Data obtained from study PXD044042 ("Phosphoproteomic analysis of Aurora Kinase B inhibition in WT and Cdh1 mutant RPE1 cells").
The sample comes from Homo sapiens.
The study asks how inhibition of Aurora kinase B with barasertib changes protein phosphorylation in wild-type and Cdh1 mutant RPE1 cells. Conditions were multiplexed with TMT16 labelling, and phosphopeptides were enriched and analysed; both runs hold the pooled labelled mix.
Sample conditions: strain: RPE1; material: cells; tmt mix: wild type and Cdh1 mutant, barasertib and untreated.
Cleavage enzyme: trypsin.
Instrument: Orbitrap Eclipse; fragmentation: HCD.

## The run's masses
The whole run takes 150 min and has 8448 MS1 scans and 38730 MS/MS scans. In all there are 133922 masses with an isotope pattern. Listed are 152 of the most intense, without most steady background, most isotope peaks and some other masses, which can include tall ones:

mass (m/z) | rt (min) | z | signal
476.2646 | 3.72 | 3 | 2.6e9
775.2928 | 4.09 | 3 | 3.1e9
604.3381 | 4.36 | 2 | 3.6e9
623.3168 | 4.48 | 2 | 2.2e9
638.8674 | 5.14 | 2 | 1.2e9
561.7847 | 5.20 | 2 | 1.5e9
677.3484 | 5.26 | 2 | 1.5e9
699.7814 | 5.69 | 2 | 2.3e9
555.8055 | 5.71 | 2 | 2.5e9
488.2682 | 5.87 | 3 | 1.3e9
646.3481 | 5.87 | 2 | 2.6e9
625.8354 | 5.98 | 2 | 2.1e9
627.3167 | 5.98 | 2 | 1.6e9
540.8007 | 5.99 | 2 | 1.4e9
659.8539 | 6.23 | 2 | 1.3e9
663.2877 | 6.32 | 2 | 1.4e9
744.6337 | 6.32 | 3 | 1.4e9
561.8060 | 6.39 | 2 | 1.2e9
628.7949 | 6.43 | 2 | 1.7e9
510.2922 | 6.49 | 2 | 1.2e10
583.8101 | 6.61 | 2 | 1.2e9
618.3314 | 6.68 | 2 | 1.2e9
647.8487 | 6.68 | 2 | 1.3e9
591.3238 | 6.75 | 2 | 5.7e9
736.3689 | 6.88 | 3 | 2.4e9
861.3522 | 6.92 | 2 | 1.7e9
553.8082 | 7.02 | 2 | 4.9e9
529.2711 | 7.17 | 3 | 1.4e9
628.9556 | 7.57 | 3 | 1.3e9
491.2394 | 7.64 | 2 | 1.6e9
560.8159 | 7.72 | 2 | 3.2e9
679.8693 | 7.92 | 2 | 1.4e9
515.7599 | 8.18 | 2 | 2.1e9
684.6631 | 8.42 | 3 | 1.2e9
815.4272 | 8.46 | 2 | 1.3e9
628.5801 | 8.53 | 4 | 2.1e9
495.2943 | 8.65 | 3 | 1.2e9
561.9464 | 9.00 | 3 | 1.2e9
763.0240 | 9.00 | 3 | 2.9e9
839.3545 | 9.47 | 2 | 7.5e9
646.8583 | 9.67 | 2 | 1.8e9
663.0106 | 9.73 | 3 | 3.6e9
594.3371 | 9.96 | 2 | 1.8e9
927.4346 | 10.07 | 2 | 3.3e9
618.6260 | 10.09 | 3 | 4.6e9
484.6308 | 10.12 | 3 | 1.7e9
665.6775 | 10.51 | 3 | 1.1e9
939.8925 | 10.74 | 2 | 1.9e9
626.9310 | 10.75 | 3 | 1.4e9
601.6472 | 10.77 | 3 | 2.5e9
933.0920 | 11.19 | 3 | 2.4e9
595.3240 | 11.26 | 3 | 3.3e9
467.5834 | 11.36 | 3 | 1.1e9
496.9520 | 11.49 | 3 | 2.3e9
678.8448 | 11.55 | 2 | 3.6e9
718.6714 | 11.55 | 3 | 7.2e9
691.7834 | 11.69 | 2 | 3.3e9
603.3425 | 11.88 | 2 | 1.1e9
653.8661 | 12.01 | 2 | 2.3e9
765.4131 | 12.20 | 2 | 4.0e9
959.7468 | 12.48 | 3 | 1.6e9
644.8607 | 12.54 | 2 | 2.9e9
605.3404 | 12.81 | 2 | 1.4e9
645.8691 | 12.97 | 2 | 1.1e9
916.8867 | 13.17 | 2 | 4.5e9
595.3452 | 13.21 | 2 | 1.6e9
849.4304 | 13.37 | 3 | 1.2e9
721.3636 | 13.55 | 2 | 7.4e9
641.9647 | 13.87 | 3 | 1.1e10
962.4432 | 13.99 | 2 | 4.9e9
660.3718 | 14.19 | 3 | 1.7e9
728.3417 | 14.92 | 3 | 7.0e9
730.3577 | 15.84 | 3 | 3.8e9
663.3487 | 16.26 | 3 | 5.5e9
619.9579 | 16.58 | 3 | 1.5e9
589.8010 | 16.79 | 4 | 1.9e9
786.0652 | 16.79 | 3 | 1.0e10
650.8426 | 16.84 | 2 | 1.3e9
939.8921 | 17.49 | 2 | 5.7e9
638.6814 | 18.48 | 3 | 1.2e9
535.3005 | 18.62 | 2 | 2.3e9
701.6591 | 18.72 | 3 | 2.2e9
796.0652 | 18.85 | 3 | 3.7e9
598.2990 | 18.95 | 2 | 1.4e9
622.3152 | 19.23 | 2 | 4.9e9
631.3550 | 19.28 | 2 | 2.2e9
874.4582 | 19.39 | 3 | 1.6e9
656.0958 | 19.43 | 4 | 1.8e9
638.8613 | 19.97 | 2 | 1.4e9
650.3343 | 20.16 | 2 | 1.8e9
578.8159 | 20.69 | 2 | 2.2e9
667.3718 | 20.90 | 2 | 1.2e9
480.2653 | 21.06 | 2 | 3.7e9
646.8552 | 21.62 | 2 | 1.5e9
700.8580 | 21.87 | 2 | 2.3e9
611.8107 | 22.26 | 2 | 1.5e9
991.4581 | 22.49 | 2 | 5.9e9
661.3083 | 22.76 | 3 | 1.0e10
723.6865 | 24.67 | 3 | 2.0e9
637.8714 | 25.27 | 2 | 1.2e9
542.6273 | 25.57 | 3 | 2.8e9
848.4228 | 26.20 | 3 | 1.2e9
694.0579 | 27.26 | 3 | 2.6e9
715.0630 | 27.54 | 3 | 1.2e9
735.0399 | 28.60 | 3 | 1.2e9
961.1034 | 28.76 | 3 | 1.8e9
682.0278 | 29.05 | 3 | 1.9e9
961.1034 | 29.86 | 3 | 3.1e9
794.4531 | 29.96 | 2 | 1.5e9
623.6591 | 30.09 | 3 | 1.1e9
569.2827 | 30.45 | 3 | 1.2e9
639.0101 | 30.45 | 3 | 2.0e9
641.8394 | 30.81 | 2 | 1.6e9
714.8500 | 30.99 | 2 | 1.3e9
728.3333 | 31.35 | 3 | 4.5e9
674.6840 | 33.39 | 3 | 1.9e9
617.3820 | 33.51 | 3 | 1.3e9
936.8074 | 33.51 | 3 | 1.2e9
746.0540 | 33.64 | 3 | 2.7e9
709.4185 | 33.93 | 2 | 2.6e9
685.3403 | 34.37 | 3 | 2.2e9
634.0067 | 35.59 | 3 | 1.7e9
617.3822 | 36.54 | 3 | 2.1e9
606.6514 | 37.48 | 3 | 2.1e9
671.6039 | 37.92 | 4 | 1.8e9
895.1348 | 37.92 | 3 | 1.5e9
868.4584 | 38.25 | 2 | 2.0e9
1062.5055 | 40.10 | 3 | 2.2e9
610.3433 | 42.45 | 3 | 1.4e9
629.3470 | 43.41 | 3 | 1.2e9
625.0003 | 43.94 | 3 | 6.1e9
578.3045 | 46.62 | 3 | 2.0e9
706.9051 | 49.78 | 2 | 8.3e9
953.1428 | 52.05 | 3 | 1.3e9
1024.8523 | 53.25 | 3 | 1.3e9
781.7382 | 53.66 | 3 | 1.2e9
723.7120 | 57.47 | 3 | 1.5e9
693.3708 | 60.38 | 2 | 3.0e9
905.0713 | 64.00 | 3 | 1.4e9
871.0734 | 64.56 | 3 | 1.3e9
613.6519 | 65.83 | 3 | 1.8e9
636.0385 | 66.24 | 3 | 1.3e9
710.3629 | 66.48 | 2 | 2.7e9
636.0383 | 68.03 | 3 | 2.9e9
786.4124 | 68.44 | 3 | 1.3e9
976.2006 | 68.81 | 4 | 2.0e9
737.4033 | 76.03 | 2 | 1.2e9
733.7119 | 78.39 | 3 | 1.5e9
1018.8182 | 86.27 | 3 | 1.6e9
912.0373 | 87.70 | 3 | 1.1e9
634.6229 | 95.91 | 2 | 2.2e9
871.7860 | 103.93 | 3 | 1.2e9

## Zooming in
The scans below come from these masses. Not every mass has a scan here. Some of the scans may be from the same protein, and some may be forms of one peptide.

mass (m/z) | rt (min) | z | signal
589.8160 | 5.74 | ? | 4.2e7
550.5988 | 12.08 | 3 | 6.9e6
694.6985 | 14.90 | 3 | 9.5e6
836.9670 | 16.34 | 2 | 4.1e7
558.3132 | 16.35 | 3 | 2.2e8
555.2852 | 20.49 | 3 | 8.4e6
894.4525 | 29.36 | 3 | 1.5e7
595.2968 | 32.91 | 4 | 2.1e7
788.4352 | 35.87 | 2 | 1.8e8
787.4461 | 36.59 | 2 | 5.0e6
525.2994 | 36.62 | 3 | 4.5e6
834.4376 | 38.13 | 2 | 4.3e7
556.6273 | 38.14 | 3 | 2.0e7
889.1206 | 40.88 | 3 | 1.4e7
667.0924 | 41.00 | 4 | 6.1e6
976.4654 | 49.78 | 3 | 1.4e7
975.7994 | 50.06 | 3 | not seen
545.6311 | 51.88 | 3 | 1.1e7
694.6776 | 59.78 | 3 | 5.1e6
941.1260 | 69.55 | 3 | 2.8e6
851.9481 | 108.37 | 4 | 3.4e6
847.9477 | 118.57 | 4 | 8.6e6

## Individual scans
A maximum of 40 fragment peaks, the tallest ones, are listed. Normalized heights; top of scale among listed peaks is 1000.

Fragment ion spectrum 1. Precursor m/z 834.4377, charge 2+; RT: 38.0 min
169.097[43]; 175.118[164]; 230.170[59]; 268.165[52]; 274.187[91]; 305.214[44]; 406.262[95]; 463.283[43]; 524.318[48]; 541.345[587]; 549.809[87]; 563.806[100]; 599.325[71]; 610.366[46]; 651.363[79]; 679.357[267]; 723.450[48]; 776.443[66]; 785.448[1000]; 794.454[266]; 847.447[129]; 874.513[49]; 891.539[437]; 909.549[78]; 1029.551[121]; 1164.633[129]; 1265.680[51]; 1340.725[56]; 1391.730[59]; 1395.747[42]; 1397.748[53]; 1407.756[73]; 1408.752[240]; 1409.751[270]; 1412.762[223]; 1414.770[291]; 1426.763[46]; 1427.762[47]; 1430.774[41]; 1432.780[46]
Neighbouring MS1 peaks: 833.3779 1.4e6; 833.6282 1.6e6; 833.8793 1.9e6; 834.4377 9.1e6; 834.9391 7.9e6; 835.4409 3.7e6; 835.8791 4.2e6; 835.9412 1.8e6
Call: [+304.2071]-TGSEPALS[+79.9663]PAVVR - 0.99
Protein: Breast cancer anti-estrogen resistance protein 3 (BCAR3, O75815)
Peak assignments: 785.448 [prec-H3PO4++], 541.345 [y5], 891.539 [y9-H3PO4], 679.357 [b4], 175.118 [y1], 1164.633 [y12-H3PO4], 847.447 [b6], 1029.551 [b8-H3PO4], 406.262 [b1], 274.187 [y2], 651.363 [a4], 268.165 [int. PAV], 524.318 [y5-NH3], 723.450 [y7-H3PO4], 610.366 [y6-H3PO4], 305.214 [intact tag], 169.097 [int. PA], 463.283 [b2]

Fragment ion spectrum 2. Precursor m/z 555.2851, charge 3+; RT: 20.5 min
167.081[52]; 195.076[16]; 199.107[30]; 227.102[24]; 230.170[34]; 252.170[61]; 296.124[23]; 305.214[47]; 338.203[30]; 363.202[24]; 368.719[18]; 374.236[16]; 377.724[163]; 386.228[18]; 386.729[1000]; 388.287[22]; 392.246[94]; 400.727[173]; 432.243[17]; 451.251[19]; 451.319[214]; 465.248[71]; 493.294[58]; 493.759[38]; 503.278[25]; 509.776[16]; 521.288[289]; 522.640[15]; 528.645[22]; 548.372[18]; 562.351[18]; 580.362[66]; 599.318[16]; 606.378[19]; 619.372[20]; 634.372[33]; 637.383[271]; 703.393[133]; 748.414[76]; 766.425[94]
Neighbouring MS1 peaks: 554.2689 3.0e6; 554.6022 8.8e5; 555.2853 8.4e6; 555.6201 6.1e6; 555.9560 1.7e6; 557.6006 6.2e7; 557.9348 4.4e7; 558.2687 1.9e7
Call: [+304.2071]-SEIS[+79.9663]PEGEK[+304.2071] - 0.99
Protein: Serine/threonine-protein kinase Nek1 (NEK1, Q96PY6)
Peak assignments: 521.288 [b2], 637.383 [y3], 451.319 [y1], 703.393 [b4-H3PO4], 392.246 [b1], 766.425 [y4], 748.414 [y4-H2O], 580.362 [y2], 493.294 [a2], 305.214 [intact tag], 634.372 [b3], 199.107 [int. PE-CO], 503.278 [b2-H2O], 227.102 [int. PE], 619.372 [y3-H2O], 606.378 [a3], 562.351 [y2-H2O], 432.243 [y5++]

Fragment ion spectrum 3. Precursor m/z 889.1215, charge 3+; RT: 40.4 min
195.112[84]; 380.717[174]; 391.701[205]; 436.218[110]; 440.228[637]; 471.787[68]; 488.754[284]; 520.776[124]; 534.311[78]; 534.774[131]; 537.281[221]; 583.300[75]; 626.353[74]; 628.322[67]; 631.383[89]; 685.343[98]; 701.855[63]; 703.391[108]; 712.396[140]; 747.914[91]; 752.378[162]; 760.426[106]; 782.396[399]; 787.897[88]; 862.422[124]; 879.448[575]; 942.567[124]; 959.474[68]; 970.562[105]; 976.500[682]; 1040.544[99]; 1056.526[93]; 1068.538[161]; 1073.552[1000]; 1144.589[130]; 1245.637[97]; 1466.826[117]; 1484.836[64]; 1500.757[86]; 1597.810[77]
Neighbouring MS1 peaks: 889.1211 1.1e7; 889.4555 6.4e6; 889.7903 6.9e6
Call: [+304.2071]-T[+79.9663]RSEPLPPSATAPPPPGPMQPR - 0.70; alternatively [+304.2071]-TRS[+79.9663]EPLPPSATAPPPPGPMQPR - 0.25
Protein: Histone deacetylase 7 (HDAC7, Q8WUI4)
Peak assignments, assuming the first: 1073.552 [y10], 976.500 [y9], 440.228 [y8++], 879.448 [y8], 782.396 [y7], 488.754 [y9++], 537.281 [y10++], 391.701 [y7++], 380.717 [b4-H3PO4++], 752.378 [b11-H2O++], 1068.538 [b6], 712.396 [b11-H3PO4++], 534.774 [b6++], 1144.589 [y11], 862.422 [y8-NH3], 760.426 [b4-H3PO4], 970.562 [b6-H3PO4], 1040.544 [a6], 685.343 [y6], 1245.637 [y12], 1056.526 [y10-NH3], 747.914 [b12-H3PO4++], 631.383 [b3-H3PO4], 787.897 [b12-H2O++], 1500.757 [y15], 195.112 [int. PP], 534.311 [b7-H3PO4++], 1597.810 [y16], 583.300 [b7++], 626.353 [b9-H3PO4++], 959.474 [y9-NH3], 628.322 [y5], 701.855 [b10-H2O++]

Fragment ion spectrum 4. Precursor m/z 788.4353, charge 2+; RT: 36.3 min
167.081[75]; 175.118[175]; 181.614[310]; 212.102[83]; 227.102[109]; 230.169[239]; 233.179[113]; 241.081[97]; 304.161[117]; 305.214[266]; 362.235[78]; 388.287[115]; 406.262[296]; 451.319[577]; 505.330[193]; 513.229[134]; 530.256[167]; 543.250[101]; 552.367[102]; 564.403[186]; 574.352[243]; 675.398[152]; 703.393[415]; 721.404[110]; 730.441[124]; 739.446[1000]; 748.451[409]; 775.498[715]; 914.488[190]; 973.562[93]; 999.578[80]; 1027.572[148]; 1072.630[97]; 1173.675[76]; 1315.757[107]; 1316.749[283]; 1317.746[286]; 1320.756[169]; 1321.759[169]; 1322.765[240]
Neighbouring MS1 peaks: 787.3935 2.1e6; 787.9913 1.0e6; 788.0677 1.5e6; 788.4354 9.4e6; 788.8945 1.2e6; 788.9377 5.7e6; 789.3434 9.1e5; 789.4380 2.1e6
Call: [+304.2071]-TVS[+79.9663]EPNLK[+304.2071] - 0.99
Protein: Histone deacetylase 7 (HDAC7, Q8WUI4)
Peak assignments: 739.446 [prec-H3PO4++], 775.498 [y4], 451.319 [y1], 703.393 [b4-H3PO4], 406.262 [b1], 305.214 [intact tag], 574.352 [b3-H3PO4], 505.330 [b2], 914.488 [b6-H3PO4], 564.403 [y2], 1027.572 [b7-H3PO4], 227.102 [int. EP], 1072.630 [y7-H3PO4], 973.562 [y6-H3PO4], 212.102 [int. PN]

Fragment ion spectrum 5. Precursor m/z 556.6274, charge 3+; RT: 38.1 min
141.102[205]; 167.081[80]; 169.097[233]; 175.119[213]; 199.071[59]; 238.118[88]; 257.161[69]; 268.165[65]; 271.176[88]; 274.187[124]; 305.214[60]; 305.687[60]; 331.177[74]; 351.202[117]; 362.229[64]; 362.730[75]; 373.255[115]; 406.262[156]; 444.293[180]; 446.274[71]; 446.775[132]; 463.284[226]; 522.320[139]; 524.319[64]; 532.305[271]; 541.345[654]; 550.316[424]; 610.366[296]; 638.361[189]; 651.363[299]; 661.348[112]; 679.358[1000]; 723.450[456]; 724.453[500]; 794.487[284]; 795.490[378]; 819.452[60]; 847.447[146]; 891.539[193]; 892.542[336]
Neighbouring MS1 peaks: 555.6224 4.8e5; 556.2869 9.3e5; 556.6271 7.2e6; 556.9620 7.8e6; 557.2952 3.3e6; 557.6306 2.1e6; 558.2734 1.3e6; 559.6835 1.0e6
The same neutral mass as scan 1, in a different charge state and at about the same time. Shared peaks include scan 1's b1, b2, b4, b6, y1, y2 and y5.
Call: [+304.2071]-TGSEPALS[+79.9663]PAVVR - 0.99
Protein: Breast cancer anti-estrogen resistance protein 3 (BCAR3, O75815)
Peak assignments: 679.358 [b4], 541.345 [y5], 723.450 [y7-H3PO4], 550.316 [b3], 651.363 [a4], 610.366 [y6-H3PO4], 794.487 [y8-H3PO4], 532.305 [b3-H2O], 169.097 [int. PA], 463.284 [b2], 175.119 [y1], 141.102 [int. PA-CO], 891.539 [y9-H3PO4], 444.293 [y4], 406.262 [b1], 847.447 [b6], 522.320 [a3], 274.187 [y2], 373.255 [y3], 661.348 [b4-H2O], 271.176 [y5++], 446.274 [y9-H3PO4++], 257.161 [y2-NH3], 268.165 [int. PAV], 362.229 [y7-H3PO4++], 524.319 [y5-NH3], 305.214 [intact tag], 305.687 [y6-H3PO4++], 819.452 [a6]

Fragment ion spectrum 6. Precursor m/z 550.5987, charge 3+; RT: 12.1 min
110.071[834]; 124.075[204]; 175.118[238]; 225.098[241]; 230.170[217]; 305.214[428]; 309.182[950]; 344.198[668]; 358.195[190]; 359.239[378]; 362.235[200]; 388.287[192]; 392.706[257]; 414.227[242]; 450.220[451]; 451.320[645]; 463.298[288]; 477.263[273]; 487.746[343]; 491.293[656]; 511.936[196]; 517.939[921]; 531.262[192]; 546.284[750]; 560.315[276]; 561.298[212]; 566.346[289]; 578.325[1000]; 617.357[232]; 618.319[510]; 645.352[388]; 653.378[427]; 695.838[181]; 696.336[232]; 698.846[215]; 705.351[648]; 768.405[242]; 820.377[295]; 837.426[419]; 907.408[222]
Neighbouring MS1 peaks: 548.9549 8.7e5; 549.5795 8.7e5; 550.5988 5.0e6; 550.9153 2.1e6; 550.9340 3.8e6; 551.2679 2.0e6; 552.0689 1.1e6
Call: [+304.2071]-WSHS[+79.9663]DSDK[+304.2071] - 0.99
Protein: Corepressor interacting with RBPJ 1 (CIR1, Q86X95)
Peak assignments: 578.325 [b2], 517.939 [prec-H3PO4+++], 110.071 [immonium H], 491.293 [b1], 451.320 [y1], 450.220 [b5-H3PO4++], 305.214 [intact tag], 653.378 [y3], 837.426 [y5-H3PO4], 487.746 [y6-H3PO4++], 566.346 [y2], 463.298 [a1], 560.315 [b2-H2O], 392.706 [b4-H3PO4++], 768.405 [y4], 225.098 [int. SH], 531.262 [y7-H3PO4++], 358.195 [b3++]

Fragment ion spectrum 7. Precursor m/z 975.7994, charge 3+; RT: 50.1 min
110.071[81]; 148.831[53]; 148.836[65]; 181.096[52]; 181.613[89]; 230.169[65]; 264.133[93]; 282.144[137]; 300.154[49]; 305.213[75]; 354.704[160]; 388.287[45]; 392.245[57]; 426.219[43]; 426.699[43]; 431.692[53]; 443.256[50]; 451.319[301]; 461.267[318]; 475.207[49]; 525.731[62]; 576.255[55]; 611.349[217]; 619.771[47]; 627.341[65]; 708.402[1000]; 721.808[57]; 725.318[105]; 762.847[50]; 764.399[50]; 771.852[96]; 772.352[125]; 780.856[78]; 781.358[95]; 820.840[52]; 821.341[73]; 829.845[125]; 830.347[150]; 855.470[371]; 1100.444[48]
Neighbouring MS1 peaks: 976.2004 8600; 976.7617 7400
Call: [+304.2071]-SS[+79.9663]PSHSTTSGETDPTTIFPC[+57.0215]K[+304.2071] - 0.80
Protein: Transcriptional-regulating factor 1 (TRERF1, Q96PN7), if the peptide is right
Peak assignments: 708.402 [y3], 855.470 [y4], 461.267 [b2-H3PO4], 451.319 [y1], 611.349 [y2], 354.704 [y3++], 830.347 [b13++ 13C], 282.144 [int. PTT-H2O], 829.845 [b13++], 725.318 [b4-H2O], 781.358 [b13-H3PO4++ 13C], 110.071 [immonium H], 780.856 [b13-H3PO4++], 305.213 [intact tag], 821.341 [b13-H2O++ 13C], 525.731 [b7-H2O++], 721.808 [b11++], 392.245 [b1], 576.255 [b8-H2O++], 431.692 [b5-H2O++], 820.840 [b13-H2O++], 300.154 [int. PTT], 475.207 [b6-H2O++], 619.771 [b9-H2O++]

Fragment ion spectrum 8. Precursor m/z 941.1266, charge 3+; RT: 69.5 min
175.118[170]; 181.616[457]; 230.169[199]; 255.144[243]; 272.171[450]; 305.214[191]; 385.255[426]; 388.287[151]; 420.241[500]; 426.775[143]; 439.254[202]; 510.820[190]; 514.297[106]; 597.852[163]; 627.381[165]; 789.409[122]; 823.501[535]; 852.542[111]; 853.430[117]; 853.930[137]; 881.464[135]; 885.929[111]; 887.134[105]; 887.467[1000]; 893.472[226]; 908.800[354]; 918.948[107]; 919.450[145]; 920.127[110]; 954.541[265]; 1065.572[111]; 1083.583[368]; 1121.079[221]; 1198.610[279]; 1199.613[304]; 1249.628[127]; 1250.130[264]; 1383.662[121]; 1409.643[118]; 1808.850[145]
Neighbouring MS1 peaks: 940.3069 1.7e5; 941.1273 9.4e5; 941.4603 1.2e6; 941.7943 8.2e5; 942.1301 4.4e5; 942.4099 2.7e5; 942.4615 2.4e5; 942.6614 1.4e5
Call: [+304.2071]-DK[+304.2071]PASSM[+15.9949]S[+79.9663]DDEMPVLEIPR - 0.80; alternatively [+304.2071]-DK[+304.2071]PAS[+79.9663]SM[+15.9949]SDDEMPVLEIPR - 0.10; alternatively [+304.2071]-DK[+304.2071]PASS[+79.9663]M[+15.9949]SDDEMPVLEIPR - 0.10
Protein: Transcriptional-regulating factor 1 (TRERF1, Q96PN7)
Peak assignments, assuming the first: 823.501 [y7], 420.241 [b1], 272.171 [y2], 385.255 [y3], 1083.583 [y9], 1199.613 [y10 13C], 1198.610 [y10], 954.541 [y8], 255.144 [y2-NH3], 439.254 [int. PVLE], 305.214 [intact tag], 510.820 [b4++], 175.118 [y1], 627.381 [y5], 597.852 [b6++], 426.775 [b2++], 1065.572 [y9-H2O], 852.542 [b2], 514.297 [y4]

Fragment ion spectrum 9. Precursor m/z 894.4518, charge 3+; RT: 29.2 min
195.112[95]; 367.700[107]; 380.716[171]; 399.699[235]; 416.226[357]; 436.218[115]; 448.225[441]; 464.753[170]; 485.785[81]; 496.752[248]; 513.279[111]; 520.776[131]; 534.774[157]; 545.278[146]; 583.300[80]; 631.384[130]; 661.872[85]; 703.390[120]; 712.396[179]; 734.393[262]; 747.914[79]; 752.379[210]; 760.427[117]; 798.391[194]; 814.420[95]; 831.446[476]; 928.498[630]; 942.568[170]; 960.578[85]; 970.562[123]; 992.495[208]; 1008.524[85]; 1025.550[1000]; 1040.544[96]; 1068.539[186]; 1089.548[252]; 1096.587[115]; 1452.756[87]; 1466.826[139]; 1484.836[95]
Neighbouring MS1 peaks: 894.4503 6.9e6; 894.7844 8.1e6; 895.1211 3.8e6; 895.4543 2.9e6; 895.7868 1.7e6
Call: [+304.2071]-TRS[+79.9663]EPLPPSATAPPPPGPM[+15.9949]QPR - 0.75; alternatively [+304.2071]-T[+79.9663]RSEPLPPSATAPPPPGPM[+15.9949]QPR - 0.15
Protein: Histone deacetylase 7 (HDAC7, Q8WUI4)
Peak assignments, assuming the first: 1025.550 [y10-CH4SO], 928.498 [y9-CH4SO], 831.446 [y8-CH4SO], 448.225 [y8++], 416.226 [y8-CH4SO++], 734.393 [y7-CH4SO], 1089.548 [y10], 496.752 [y9++], 399.699 [y7++], 752.379 [b11-H2O++], 992.495 [y9], 798.391 [y7], 1068.539 [b6], 712.396 [b11-H3PO4++], 380.716 [b4-H3PO4++], 464.753 [y9-CH4SO++], 534.774 [b6++], 545.278 [y10++], 631.384 [b3-H3PO4], 970.562 [b6-H3PO4], 760.427 [b4-H3PO4], 1096.587 [y11-CH4SO], 513.279 [y10-CH4SO++], 367.700 [y7-CH4SO++], 1040.544 [a6], 195.112 [int. PP], 1452.756 [y15-CH4SO], 661.872 [b10-H3PO4++], 485.785 [b6-H3PO4++], 583.300 [b7++], 747.914 [b12-H3PO4++]

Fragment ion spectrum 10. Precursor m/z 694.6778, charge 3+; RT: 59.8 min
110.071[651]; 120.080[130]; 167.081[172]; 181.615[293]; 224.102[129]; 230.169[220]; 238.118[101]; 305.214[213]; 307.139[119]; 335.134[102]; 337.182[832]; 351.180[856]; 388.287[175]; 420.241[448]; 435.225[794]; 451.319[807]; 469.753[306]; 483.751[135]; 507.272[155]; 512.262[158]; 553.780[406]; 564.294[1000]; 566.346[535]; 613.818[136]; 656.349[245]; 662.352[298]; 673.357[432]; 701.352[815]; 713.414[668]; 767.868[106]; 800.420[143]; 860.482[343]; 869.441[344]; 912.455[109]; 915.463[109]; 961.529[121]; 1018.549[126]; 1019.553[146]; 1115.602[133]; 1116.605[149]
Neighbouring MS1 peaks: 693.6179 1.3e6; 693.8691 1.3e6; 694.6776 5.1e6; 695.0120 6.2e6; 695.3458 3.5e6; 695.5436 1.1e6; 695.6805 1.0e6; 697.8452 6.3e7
Call: [+304.2071]-DSGHVS[+79.9663]PGTFFDK[+304.2071] - 0.99
Protein: Transcriptional activator MN1 (MN1, Q10571)
Peak assignments: 564.294 [b3], 351.180 [b4++], 701.352 [b4], 451.319 [y1], 435.225 [b6-H3PO4++], 713.414 [y3], 110.071 [immonium H], 566.346 [y2], 420.241 [b1], 673.357 [a4], 869.441 [b6-H3PO4], 860.482 [y4], 305.214 [intact tag], 512.262 [b8-H3PO4++], 507.272 [b2], 1116.605 [y7 13C], 1019.553 [y6 13C], 800.420 [b5], 483.751 [b7-H3PO4++], 1115.602 [y7], 120.080 [immonium F], 1018.549 [y6], 961.529 [y5]

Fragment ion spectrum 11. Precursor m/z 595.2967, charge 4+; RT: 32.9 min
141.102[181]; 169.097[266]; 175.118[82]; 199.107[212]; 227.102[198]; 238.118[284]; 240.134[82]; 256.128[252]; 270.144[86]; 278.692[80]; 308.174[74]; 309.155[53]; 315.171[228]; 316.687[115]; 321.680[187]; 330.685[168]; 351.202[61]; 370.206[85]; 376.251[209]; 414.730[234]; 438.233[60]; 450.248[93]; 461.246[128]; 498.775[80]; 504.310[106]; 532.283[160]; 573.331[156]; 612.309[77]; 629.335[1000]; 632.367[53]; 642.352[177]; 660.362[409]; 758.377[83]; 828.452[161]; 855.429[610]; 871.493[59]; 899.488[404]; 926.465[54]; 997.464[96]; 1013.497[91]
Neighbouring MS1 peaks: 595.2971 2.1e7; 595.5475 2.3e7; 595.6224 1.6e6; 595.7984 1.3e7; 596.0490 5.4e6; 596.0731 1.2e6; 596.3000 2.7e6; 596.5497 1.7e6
Call: [+304.2071]-AQS[+79.9663]SPAAPASLSAPEPASQAR - 0.55; alternatively [+304.2071]-AQSS[+79.9663]PAAPASLSAPEPASQAR - 0.40
Protein: Histone deacetylase 7 (HDAC7, Q8WUI4)
Peak assignments, assuming the first: 629.335 [y6], 855.429 [y8], 660.362 [b4-H3PO4], 899.488 [b7-H3PO4], 238.118 [int. SPA-H2O], 169.097 [int. PA], 256.128 [int. SPA], 315.171 [y6++], 199.107 [int. PE-CO], 376.251 [b1], 227.102 [int. PE], 141.102 [int. PA-CO], 828.452 [b6-H3PO4], 532.283 [y5], 573.331 [b3-H3PO4], 461.246 [y4], 504.310 [b2], 997.464 [b7], 1013.497 [y10], 758.377 [y7], 240.134 [int. PAA], 175.118 [y1], 612.309 [y6-NH3], 926.465 [y9]

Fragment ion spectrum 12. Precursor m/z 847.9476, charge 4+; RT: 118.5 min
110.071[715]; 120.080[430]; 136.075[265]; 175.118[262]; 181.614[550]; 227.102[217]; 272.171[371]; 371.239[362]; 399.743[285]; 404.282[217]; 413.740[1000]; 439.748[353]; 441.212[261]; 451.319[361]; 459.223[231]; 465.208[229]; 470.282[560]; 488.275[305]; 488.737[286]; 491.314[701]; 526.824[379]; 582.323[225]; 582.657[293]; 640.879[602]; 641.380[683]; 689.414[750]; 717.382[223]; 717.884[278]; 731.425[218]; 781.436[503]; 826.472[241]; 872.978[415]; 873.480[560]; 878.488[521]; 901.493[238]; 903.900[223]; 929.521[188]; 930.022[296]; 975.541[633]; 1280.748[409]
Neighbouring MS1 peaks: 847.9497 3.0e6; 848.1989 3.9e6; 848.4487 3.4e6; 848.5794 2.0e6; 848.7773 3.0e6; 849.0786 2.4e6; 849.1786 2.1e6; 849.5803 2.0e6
Call: [+304.2071]-VLGDHLLLDPTHELPPYTPPPMLS[+79.9663]PVR - 0.99
Protein: Transcriptional-regulating factor 1 (TRERF1, Q96PN7)
Peak assignments: 413.740 [b5++], 689.414 [b4], 110.071 [immonium H], 641.380 [b9++ 13C], 975.541 [y9-H3PO4], 640.879 [b9++], 873.480 [b13++ 13C], 470.282 [b6++], 878.488 [y8-H3PO4], 781.436 [y7-H3PO4], 872.978 [b13++], 1280.748 [b9], 526.824 [b7++], 371.239 [y3], 439.748 [y8-H3PO4++], 488.275 [y9-H3PO4++], 930.022 [b14++ 13C], 582.657 [b13+++ 13C], 488.737 [y8++], 717.884 [y13-H3PO4++ 13C], 136.075 [immonium Y], 175.118 [y1], 826.472 [b5], 459.223 [int. PPYT], 465.208 [int. PTHE], 582.323 [b13+++], 717.382 [y13-H3PO4++], 404.282 [b1], 929.521 [b14++]

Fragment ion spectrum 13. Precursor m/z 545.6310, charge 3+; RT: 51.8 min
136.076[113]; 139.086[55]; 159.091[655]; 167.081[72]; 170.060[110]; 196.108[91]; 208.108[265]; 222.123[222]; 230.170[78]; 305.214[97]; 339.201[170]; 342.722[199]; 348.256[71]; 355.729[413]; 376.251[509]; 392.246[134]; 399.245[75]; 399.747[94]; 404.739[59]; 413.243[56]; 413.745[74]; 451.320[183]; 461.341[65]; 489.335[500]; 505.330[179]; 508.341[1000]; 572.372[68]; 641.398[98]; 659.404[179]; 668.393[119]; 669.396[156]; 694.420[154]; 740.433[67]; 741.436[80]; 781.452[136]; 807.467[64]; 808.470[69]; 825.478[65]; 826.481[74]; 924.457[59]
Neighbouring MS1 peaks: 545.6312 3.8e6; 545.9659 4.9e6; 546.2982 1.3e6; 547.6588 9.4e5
Call: [+304.2071]-ALTS[+79.9663]PSWGK[+304.2071] - 0.75; alternatively [+304.2071]-ALT[+79.9663]SPSWGK[+304.2071] - 0.25
Protein: Transcriptional activator MN1 (MN1, Q10571)
Peak assignments, assuming the first: 508.341 [y2], 159.091 [immonium W], 376.251 [b1], 489.335 [b2], 451.320 [y1], 659.404 [b4-H3PO4], 339.201 [y3-NH3++], 694.420 [y3], 781.452 [y4], 305.214 [intact tag], 348.256 [a1], 572.372 [b3-H2O], 461.341 [a2]

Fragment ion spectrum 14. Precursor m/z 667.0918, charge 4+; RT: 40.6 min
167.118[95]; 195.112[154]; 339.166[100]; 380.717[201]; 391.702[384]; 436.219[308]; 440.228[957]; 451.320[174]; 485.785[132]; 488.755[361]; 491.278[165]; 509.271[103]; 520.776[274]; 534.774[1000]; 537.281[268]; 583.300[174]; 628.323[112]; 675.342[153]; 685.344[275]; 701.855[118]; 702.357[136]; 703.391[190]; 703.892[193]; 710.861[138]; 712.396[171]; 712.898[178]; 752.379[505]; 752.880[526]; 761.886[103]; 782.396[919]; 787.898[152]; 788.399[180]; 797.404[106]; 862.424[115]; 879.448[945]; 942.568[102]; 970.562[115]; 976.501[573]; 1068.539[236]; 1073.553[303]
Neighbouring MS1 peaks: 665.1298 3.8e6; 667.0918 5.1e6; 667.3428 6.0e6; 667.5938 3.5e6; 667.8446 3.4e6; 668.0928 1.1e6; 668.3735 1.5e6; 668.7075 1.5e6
Call: [+304.2071]-T[+79.9663]RSEPLPPSATAPPPPGPMQPR - 0.55; alternatively [+304.2071]-TRS[+79.9663]EPLPPSATAPPPPGPMQPR - 0.40
Protein: Histone deacetylase 7 (HDAC7, Q8WUI4)
Peak assignments, assuming the first: 534.774 [b6++], 440.228 [y8++], 879.448 [y8], 782.396 [y7], 976.501 [y9], 752.880 [b11-H2O++ 13C], 752.379 [b11-H2O++], 391.702 [y7++], 488.755 [y9++], 1073.553 [y10], 685.344 [y6], 537.281 [y10++], 1068.539 [b6], 380.717 [b4-H3PO4++], 788.399 [b12-H2O++ 13C], 712.898 [b11-H3PO4++ 13C], 583.300 [b7++], 712.396 [b11-H3PO4++], 195.112 [int. PP], 675.342 [b9++], 787.898 [b12-H2O++], 710.861 [b10++], 702.357 [y14++], 485.785 [b6-H3PO4++], 701.855 [b10-H2O++], 862.424 [y8-NH3], 970.562 [b6-H3PO4], 628.323 [y5], 167.118 [int. PP-CO]

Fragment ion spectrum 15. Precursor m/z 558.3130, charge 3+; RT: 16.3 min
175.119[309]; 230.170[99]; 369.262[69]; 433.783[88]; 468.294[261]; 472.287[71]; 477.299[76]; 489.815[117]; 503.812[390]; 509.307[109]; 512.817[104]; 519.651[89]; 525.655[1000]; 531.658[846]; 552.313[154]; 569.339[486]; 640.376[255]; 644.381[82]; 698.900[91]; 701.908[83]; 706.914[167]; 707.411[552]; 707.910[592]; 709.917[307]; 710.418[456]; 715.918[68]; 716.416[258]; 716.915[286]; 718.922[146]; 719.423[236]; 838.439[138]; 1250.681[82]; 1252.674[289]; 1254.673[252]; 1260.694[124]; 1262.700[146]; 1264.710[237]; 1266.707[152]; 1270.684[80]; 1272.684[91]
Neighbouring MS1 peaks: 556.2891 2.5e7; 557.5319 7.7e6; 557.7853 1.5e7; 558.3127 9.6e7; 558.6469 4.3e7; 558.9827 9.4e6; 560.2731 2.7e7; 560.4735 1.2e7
Call: [+304.2071]-K[+304.2071]ES[+79.9663]APPSLR - 0.99
Protein: Histone deacetylase 7 (HDAC7, Q8WUI4)
Peak assignments: 525.655 [prec-H3PO4+++], 569.339 [y5], 503.812 [b4-H3PO4++], 175.119 [y1], 468.294 [b3-H3PO4++], 640.376 [y6], 552.313 [prec-H2O+++], 838.439 [y8-H3PO4], 433.783 [b2++], 644.381 [b7-H3PO4++], 472.287 [y4], 369.262 [b1++]

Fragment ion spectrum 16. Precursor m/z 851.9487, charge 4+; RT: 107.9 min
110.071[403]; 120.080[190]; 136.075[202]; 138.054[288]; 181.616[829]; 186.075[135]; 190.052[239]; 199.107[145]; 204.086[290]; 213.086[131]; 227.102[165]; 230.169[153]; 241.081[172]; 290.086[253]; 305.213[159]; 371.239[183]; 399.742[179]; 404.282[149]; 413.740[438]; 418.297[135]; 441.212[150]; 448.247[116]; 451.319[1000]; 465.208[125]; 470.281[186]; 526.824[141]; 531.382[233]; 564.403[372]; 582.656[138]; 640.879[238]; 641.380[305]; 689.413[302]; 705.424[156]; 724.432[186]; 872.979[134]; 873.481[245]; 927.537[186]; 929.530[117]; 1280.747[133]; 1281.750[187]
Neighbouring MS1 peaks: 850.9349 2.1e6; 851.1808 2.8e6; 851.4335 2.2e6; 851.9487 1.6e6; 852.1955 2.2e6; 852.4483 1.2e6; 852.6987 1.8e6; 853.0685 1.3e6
Relative to scan 12, the neutral mass is about 16.00 Da heavier. The peaks in common include scan 12's b4, b5++, b6++, b7++, b9, b9++, b13++ and y3.
Call: [+304.2071]-VLGDHLLLDPTHELPPY[+79.9663]TPPPM[+15.9949]LSPVR - 0.50; alternatively [+304.2071]-VLGDHLLLDPTHELPPYTPPPM[+15.9949]LS[+79.9663]PVR - 0.30; alternatively [+304.2071]-VLGDHLLLDPTHELPPYT[+79.9663]PPPM[+15.9949]LSPVR - 0.10
Protein: Transcriptional-regulating factor 1 (TRERF1, Q96PN7)
Peak assignments, assuming the first: 413.740 [b5++], 110.071 [immonium H], 641.380 [b9++ 13C], 689.413 [b4], 873.481 [b13++ 13C], 640.879 [b9++], 136.075 [immonium Y], 1281.750 [b9 13C], 470.281 [b6++], 371.239 [y3], 305.213 [intact tag], 404.282 [b1], 526.824 [b7++], 872.979 [b13++], 1280.747 [b9], 465.208 [int. PTHE]

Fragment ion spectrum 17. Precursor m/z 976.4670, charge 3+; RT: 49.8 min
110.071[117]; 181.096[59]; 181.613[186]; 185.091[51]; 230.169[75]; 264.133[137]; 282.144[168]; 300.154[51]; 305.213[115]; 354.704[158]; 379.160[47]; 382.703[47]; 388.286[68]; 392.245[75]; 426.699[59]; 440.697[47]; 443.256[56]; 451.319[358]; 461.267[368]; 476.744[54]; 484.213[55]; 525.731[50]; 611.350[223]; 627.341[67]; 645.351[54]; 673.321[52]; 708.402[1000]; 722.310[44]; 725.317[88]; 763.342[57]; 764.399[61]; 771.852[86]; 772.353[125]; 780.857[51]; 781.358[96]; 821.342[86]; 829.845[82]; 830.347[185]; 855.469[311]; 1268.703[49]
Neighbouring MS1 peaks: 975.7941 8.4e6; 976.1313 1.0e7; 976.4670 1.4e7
Call: [+304.2071]-SS[+79.9663]PSHSTTSGETDPTTIFPC[+57.0215]K[+304.2071] with an M+2 precursor - 0.95
Protein: Transcriptional-regulating factor 1 (TRERF1, Q96PN7)
Peak assignments: 708.402 [y3], 461.267 [b2-H3PO4], 451.319 [y1], 855.469 [y4], 611.350 [y2], 830.347 [b13++ 13C], 282.144 [int. PTT-H2O], 354.704 [y3++], 110.071 [immonium H], 305.213 [intact tag], 781.358 [b13-H3PO4++ 13C], 725.317 [b4-H2O], 829.845 [b13++], 392.245 [b1], 484.213 [b6++], 645.351 [b4-H3PO4], 780.857 [b13-H3PO4++], 185.091 [int. PS], 300.154 [int. PTT], 525.731 [b7-H2O++], 440.697 [b5++]

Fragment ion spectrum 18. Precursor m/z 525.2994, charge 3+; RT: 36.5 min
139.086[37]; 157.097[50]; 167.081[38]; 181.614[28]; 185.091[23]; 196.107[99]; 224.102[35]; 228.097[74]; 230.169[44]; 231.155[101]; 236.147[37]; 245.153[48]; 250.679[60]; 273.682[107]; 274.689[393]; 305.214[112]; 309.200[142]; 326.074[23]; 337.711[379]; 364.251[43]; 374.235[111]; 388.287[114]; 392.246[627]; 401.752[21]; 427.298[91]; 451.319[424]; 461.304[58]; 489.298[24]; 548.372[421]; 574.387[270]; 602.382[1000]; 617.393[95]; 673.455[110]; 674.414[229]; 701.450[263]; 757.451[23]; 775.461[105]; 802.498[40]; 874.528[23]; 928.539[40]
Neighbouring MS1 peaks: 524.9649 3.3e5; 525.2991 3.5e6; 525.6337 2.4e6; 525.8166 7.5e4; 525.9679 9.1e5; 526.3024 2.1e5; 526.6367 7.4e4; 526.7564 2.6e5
Call: [+304.2071]-SPLVTGS[+79.9663]PK[+304.2071] - 0.99
Protein: Transcriptional activator MN1 (MN1, Q10571)
Peak assignments: 602.382 [b3], 392.246 [b1], 451.319 [y1], 548.372 [y2], 274.689 [y2++], 337.711 [y4-H3PO4++], 574.387 [a3], 701.450 [b4], 674.414 [y4-H3PO4], 309.200 [y3-H3PO4++], 305.214 [intact tag], 673.455 [a4], 775.461 [y5-H3PO4], 617.393 [y3-H3PO4], 461.304 [a2], 364.251 [a1], 802.498 [b5], 928.539 [b7-H3PO4], 489.298 [b2], 874.528 [y6-H3PO4], 326.074 [int. TGS[+79.9663]]

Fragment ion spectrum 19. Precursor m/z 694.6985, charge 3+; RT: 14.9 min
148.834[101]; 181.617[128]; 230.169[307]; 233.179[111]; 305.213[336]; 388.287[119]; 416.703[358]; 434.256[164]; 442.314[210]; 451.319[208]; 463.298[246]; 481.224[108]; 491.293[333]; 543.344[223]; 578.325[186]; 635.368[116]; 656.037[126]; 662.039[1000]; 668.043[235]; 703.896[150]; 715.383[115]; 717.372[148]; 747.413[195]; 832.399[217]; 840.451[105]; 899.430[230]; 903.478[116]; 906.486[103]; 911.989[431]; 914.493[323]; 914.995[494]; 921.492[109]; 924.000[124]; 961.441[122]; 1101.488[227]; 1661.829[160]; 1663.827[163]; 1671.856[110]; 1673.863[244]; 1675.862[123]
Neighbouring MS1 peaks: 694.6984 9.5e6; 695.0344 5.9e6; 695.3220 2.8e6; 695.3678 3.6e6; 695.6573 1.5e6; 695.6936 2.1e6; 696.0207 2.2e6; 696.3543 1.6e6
Relative to scan 6, this peptide measures about 432.30 Da heavier. The peaks in common include that scan's b1, b2 and y1.
Call: [+304.2071]-WSHS[+79.9663]DSDK[+304.2071]K[+304.2071] - 0.95
Protein: Corepressor interacting with RBPJ 1 (CIR1, Q86X95)
Peak assignments: 662.039 [prec-H3PO4+++], 305.213 [intact tag], 491.293 [b1], 463.298 [a1], 899.430 [b5-H3PO4], 1101.488 [b7-H3PO4], 543.344 [y4++], 442.314 [y2++], 451.319 [y1], 747.413 [y8-H3PO4++], 578.325 [b2], 703.896 [y7-H3PO4++], 635.368 [y6-H3PO4++], 715.383 [b3]

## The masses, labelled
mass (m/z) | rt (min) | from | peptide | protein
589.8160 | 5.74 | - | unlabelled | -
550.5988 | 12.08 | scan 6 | [+304.2071]-WSHS[+79.9663]DSDK[+304.2071] | CIR1
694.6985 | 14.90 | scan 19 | [+304.2071]-WSHS[+79.9663]DSDK[+304.2071]K[+304.2071] | CIR1
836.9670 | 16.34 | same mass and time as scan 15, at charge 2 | [+304.2071]-K[+304.2071]ES[+79.9663]APPSLR | HDAC7
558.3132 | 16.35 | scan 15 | [+304.2071]-K[+304.2071]ES[+79.9663]APPSLR | HDAC7
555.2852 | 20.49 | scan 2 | [+304.2071]-SEIS[+79.9663]PEGEK[+304.2071] | NEK1
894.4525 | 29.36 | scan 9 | [+304.2071]-TRS[+79.9663]EPLPPSATAPPPPGPM[+15.9949]QPR (site uncertain) | HDAC7
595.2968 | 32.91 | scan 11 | [+304.2071]-AQS[+79.9663]SPAAPASLSAPEPASQAR (site uncertain) | HDAC7
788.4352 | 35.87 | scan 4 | [+304.2071]-TVS[+79.9663]EPNLK[+304.2071] | HDAC7
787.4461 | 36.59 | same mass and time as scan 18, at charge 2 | [+304.2071]-SPLVTGS[+79.9663]PK[+304.2071] | MN1
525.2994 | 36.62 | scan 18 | [+304.2071]-SPLVTGS[+79.9663]PK[+304.2071] | MN1
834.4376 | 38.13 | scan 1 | [+304.2071]-TGSEPALS[+79.9663]PAVVR | BCAR3
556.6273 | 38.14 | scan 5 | [+304.2071]-TGSEPALS[+79.9663]PAVVR | BCAR3
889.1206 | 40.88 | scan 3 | [+304.2071]-T[+79.9663]RSEPLPPSATAPPPPGPMQPR (site uncertain) | HDAC7
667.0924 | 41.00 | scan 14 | [+304.2071]-T[+79.9663]RSEPLPPSATAPPPPGPMQPR (site uncertain) | HDAC7
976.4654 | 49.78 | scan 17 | [+304.2071]-SS[+79.9663]PSHSTTSGETDPTTIFPC[+57.0215]K[+304.2071] with an M+2 precursor | TRERF1
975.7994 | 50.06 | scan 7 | [+304.2071]-SS[+79.9663]PSHSTTSGETDPTTIFPC[+57.0215]K[+304.2071] (uncertain) | TRERF1, if the peptide is right
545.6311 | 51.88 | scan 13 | [+304.2071]-ALTS[+79.9663]PSWGK[+304.2071] (site uncertain) | MN1
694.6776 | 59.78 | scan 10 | [+304.2071]-DSGHVS[+79.9663]PGTFFDK[+304.2071] | MN1
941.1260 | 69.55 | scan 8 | [+304.2071]-DK[+304.2071]PASSM[+15.9949]S[+79.9663]DDEMPVLEIPR (site uncertain) | TRERF1
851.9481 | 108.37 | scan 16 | [+304.2071]-VLGDHLLLDPTHELPPY[+79.9663]TPPPM[+15.9949]LSPVR (site uncertain) | TRERF1
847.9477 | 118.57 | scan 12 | [+304.2071]-VLGDHLLLDPTHELPPYTPPPMLS[+79.9663]PVR | TRERF1

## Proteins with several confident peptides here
- Scans 3, 4, 9, 11, 14 and 15: 4 peptides of Histone deacetylase 7 (HDAC7, Q8WUI4). These scans cover residues 153-160, 179-187, 356-377 and 484-504 of its 952 residues.
- Scans 6 and 19: 2 peptides of Corepressor interacting with RBPJ 1 (CIR1, Q86X95). These scans cover residues 350-358 of its 450 residues.
- Scans 8, 12, 16 and 17: 3 peptides of Transcriptional-regulating factor 1 (TRERF1, Q96PN7). These scans cover residues 614-632, 692-718 and 1069-1089 of its 1200 residues. Scan 7 may belong here too.
- Scans 10, 13 and 18: 3 peptides of Transcriptional activator MN1 (MN1, Q10571). These scans cover residues 949-961, 1004-1012 and 1075-1083 of its 1320 residues.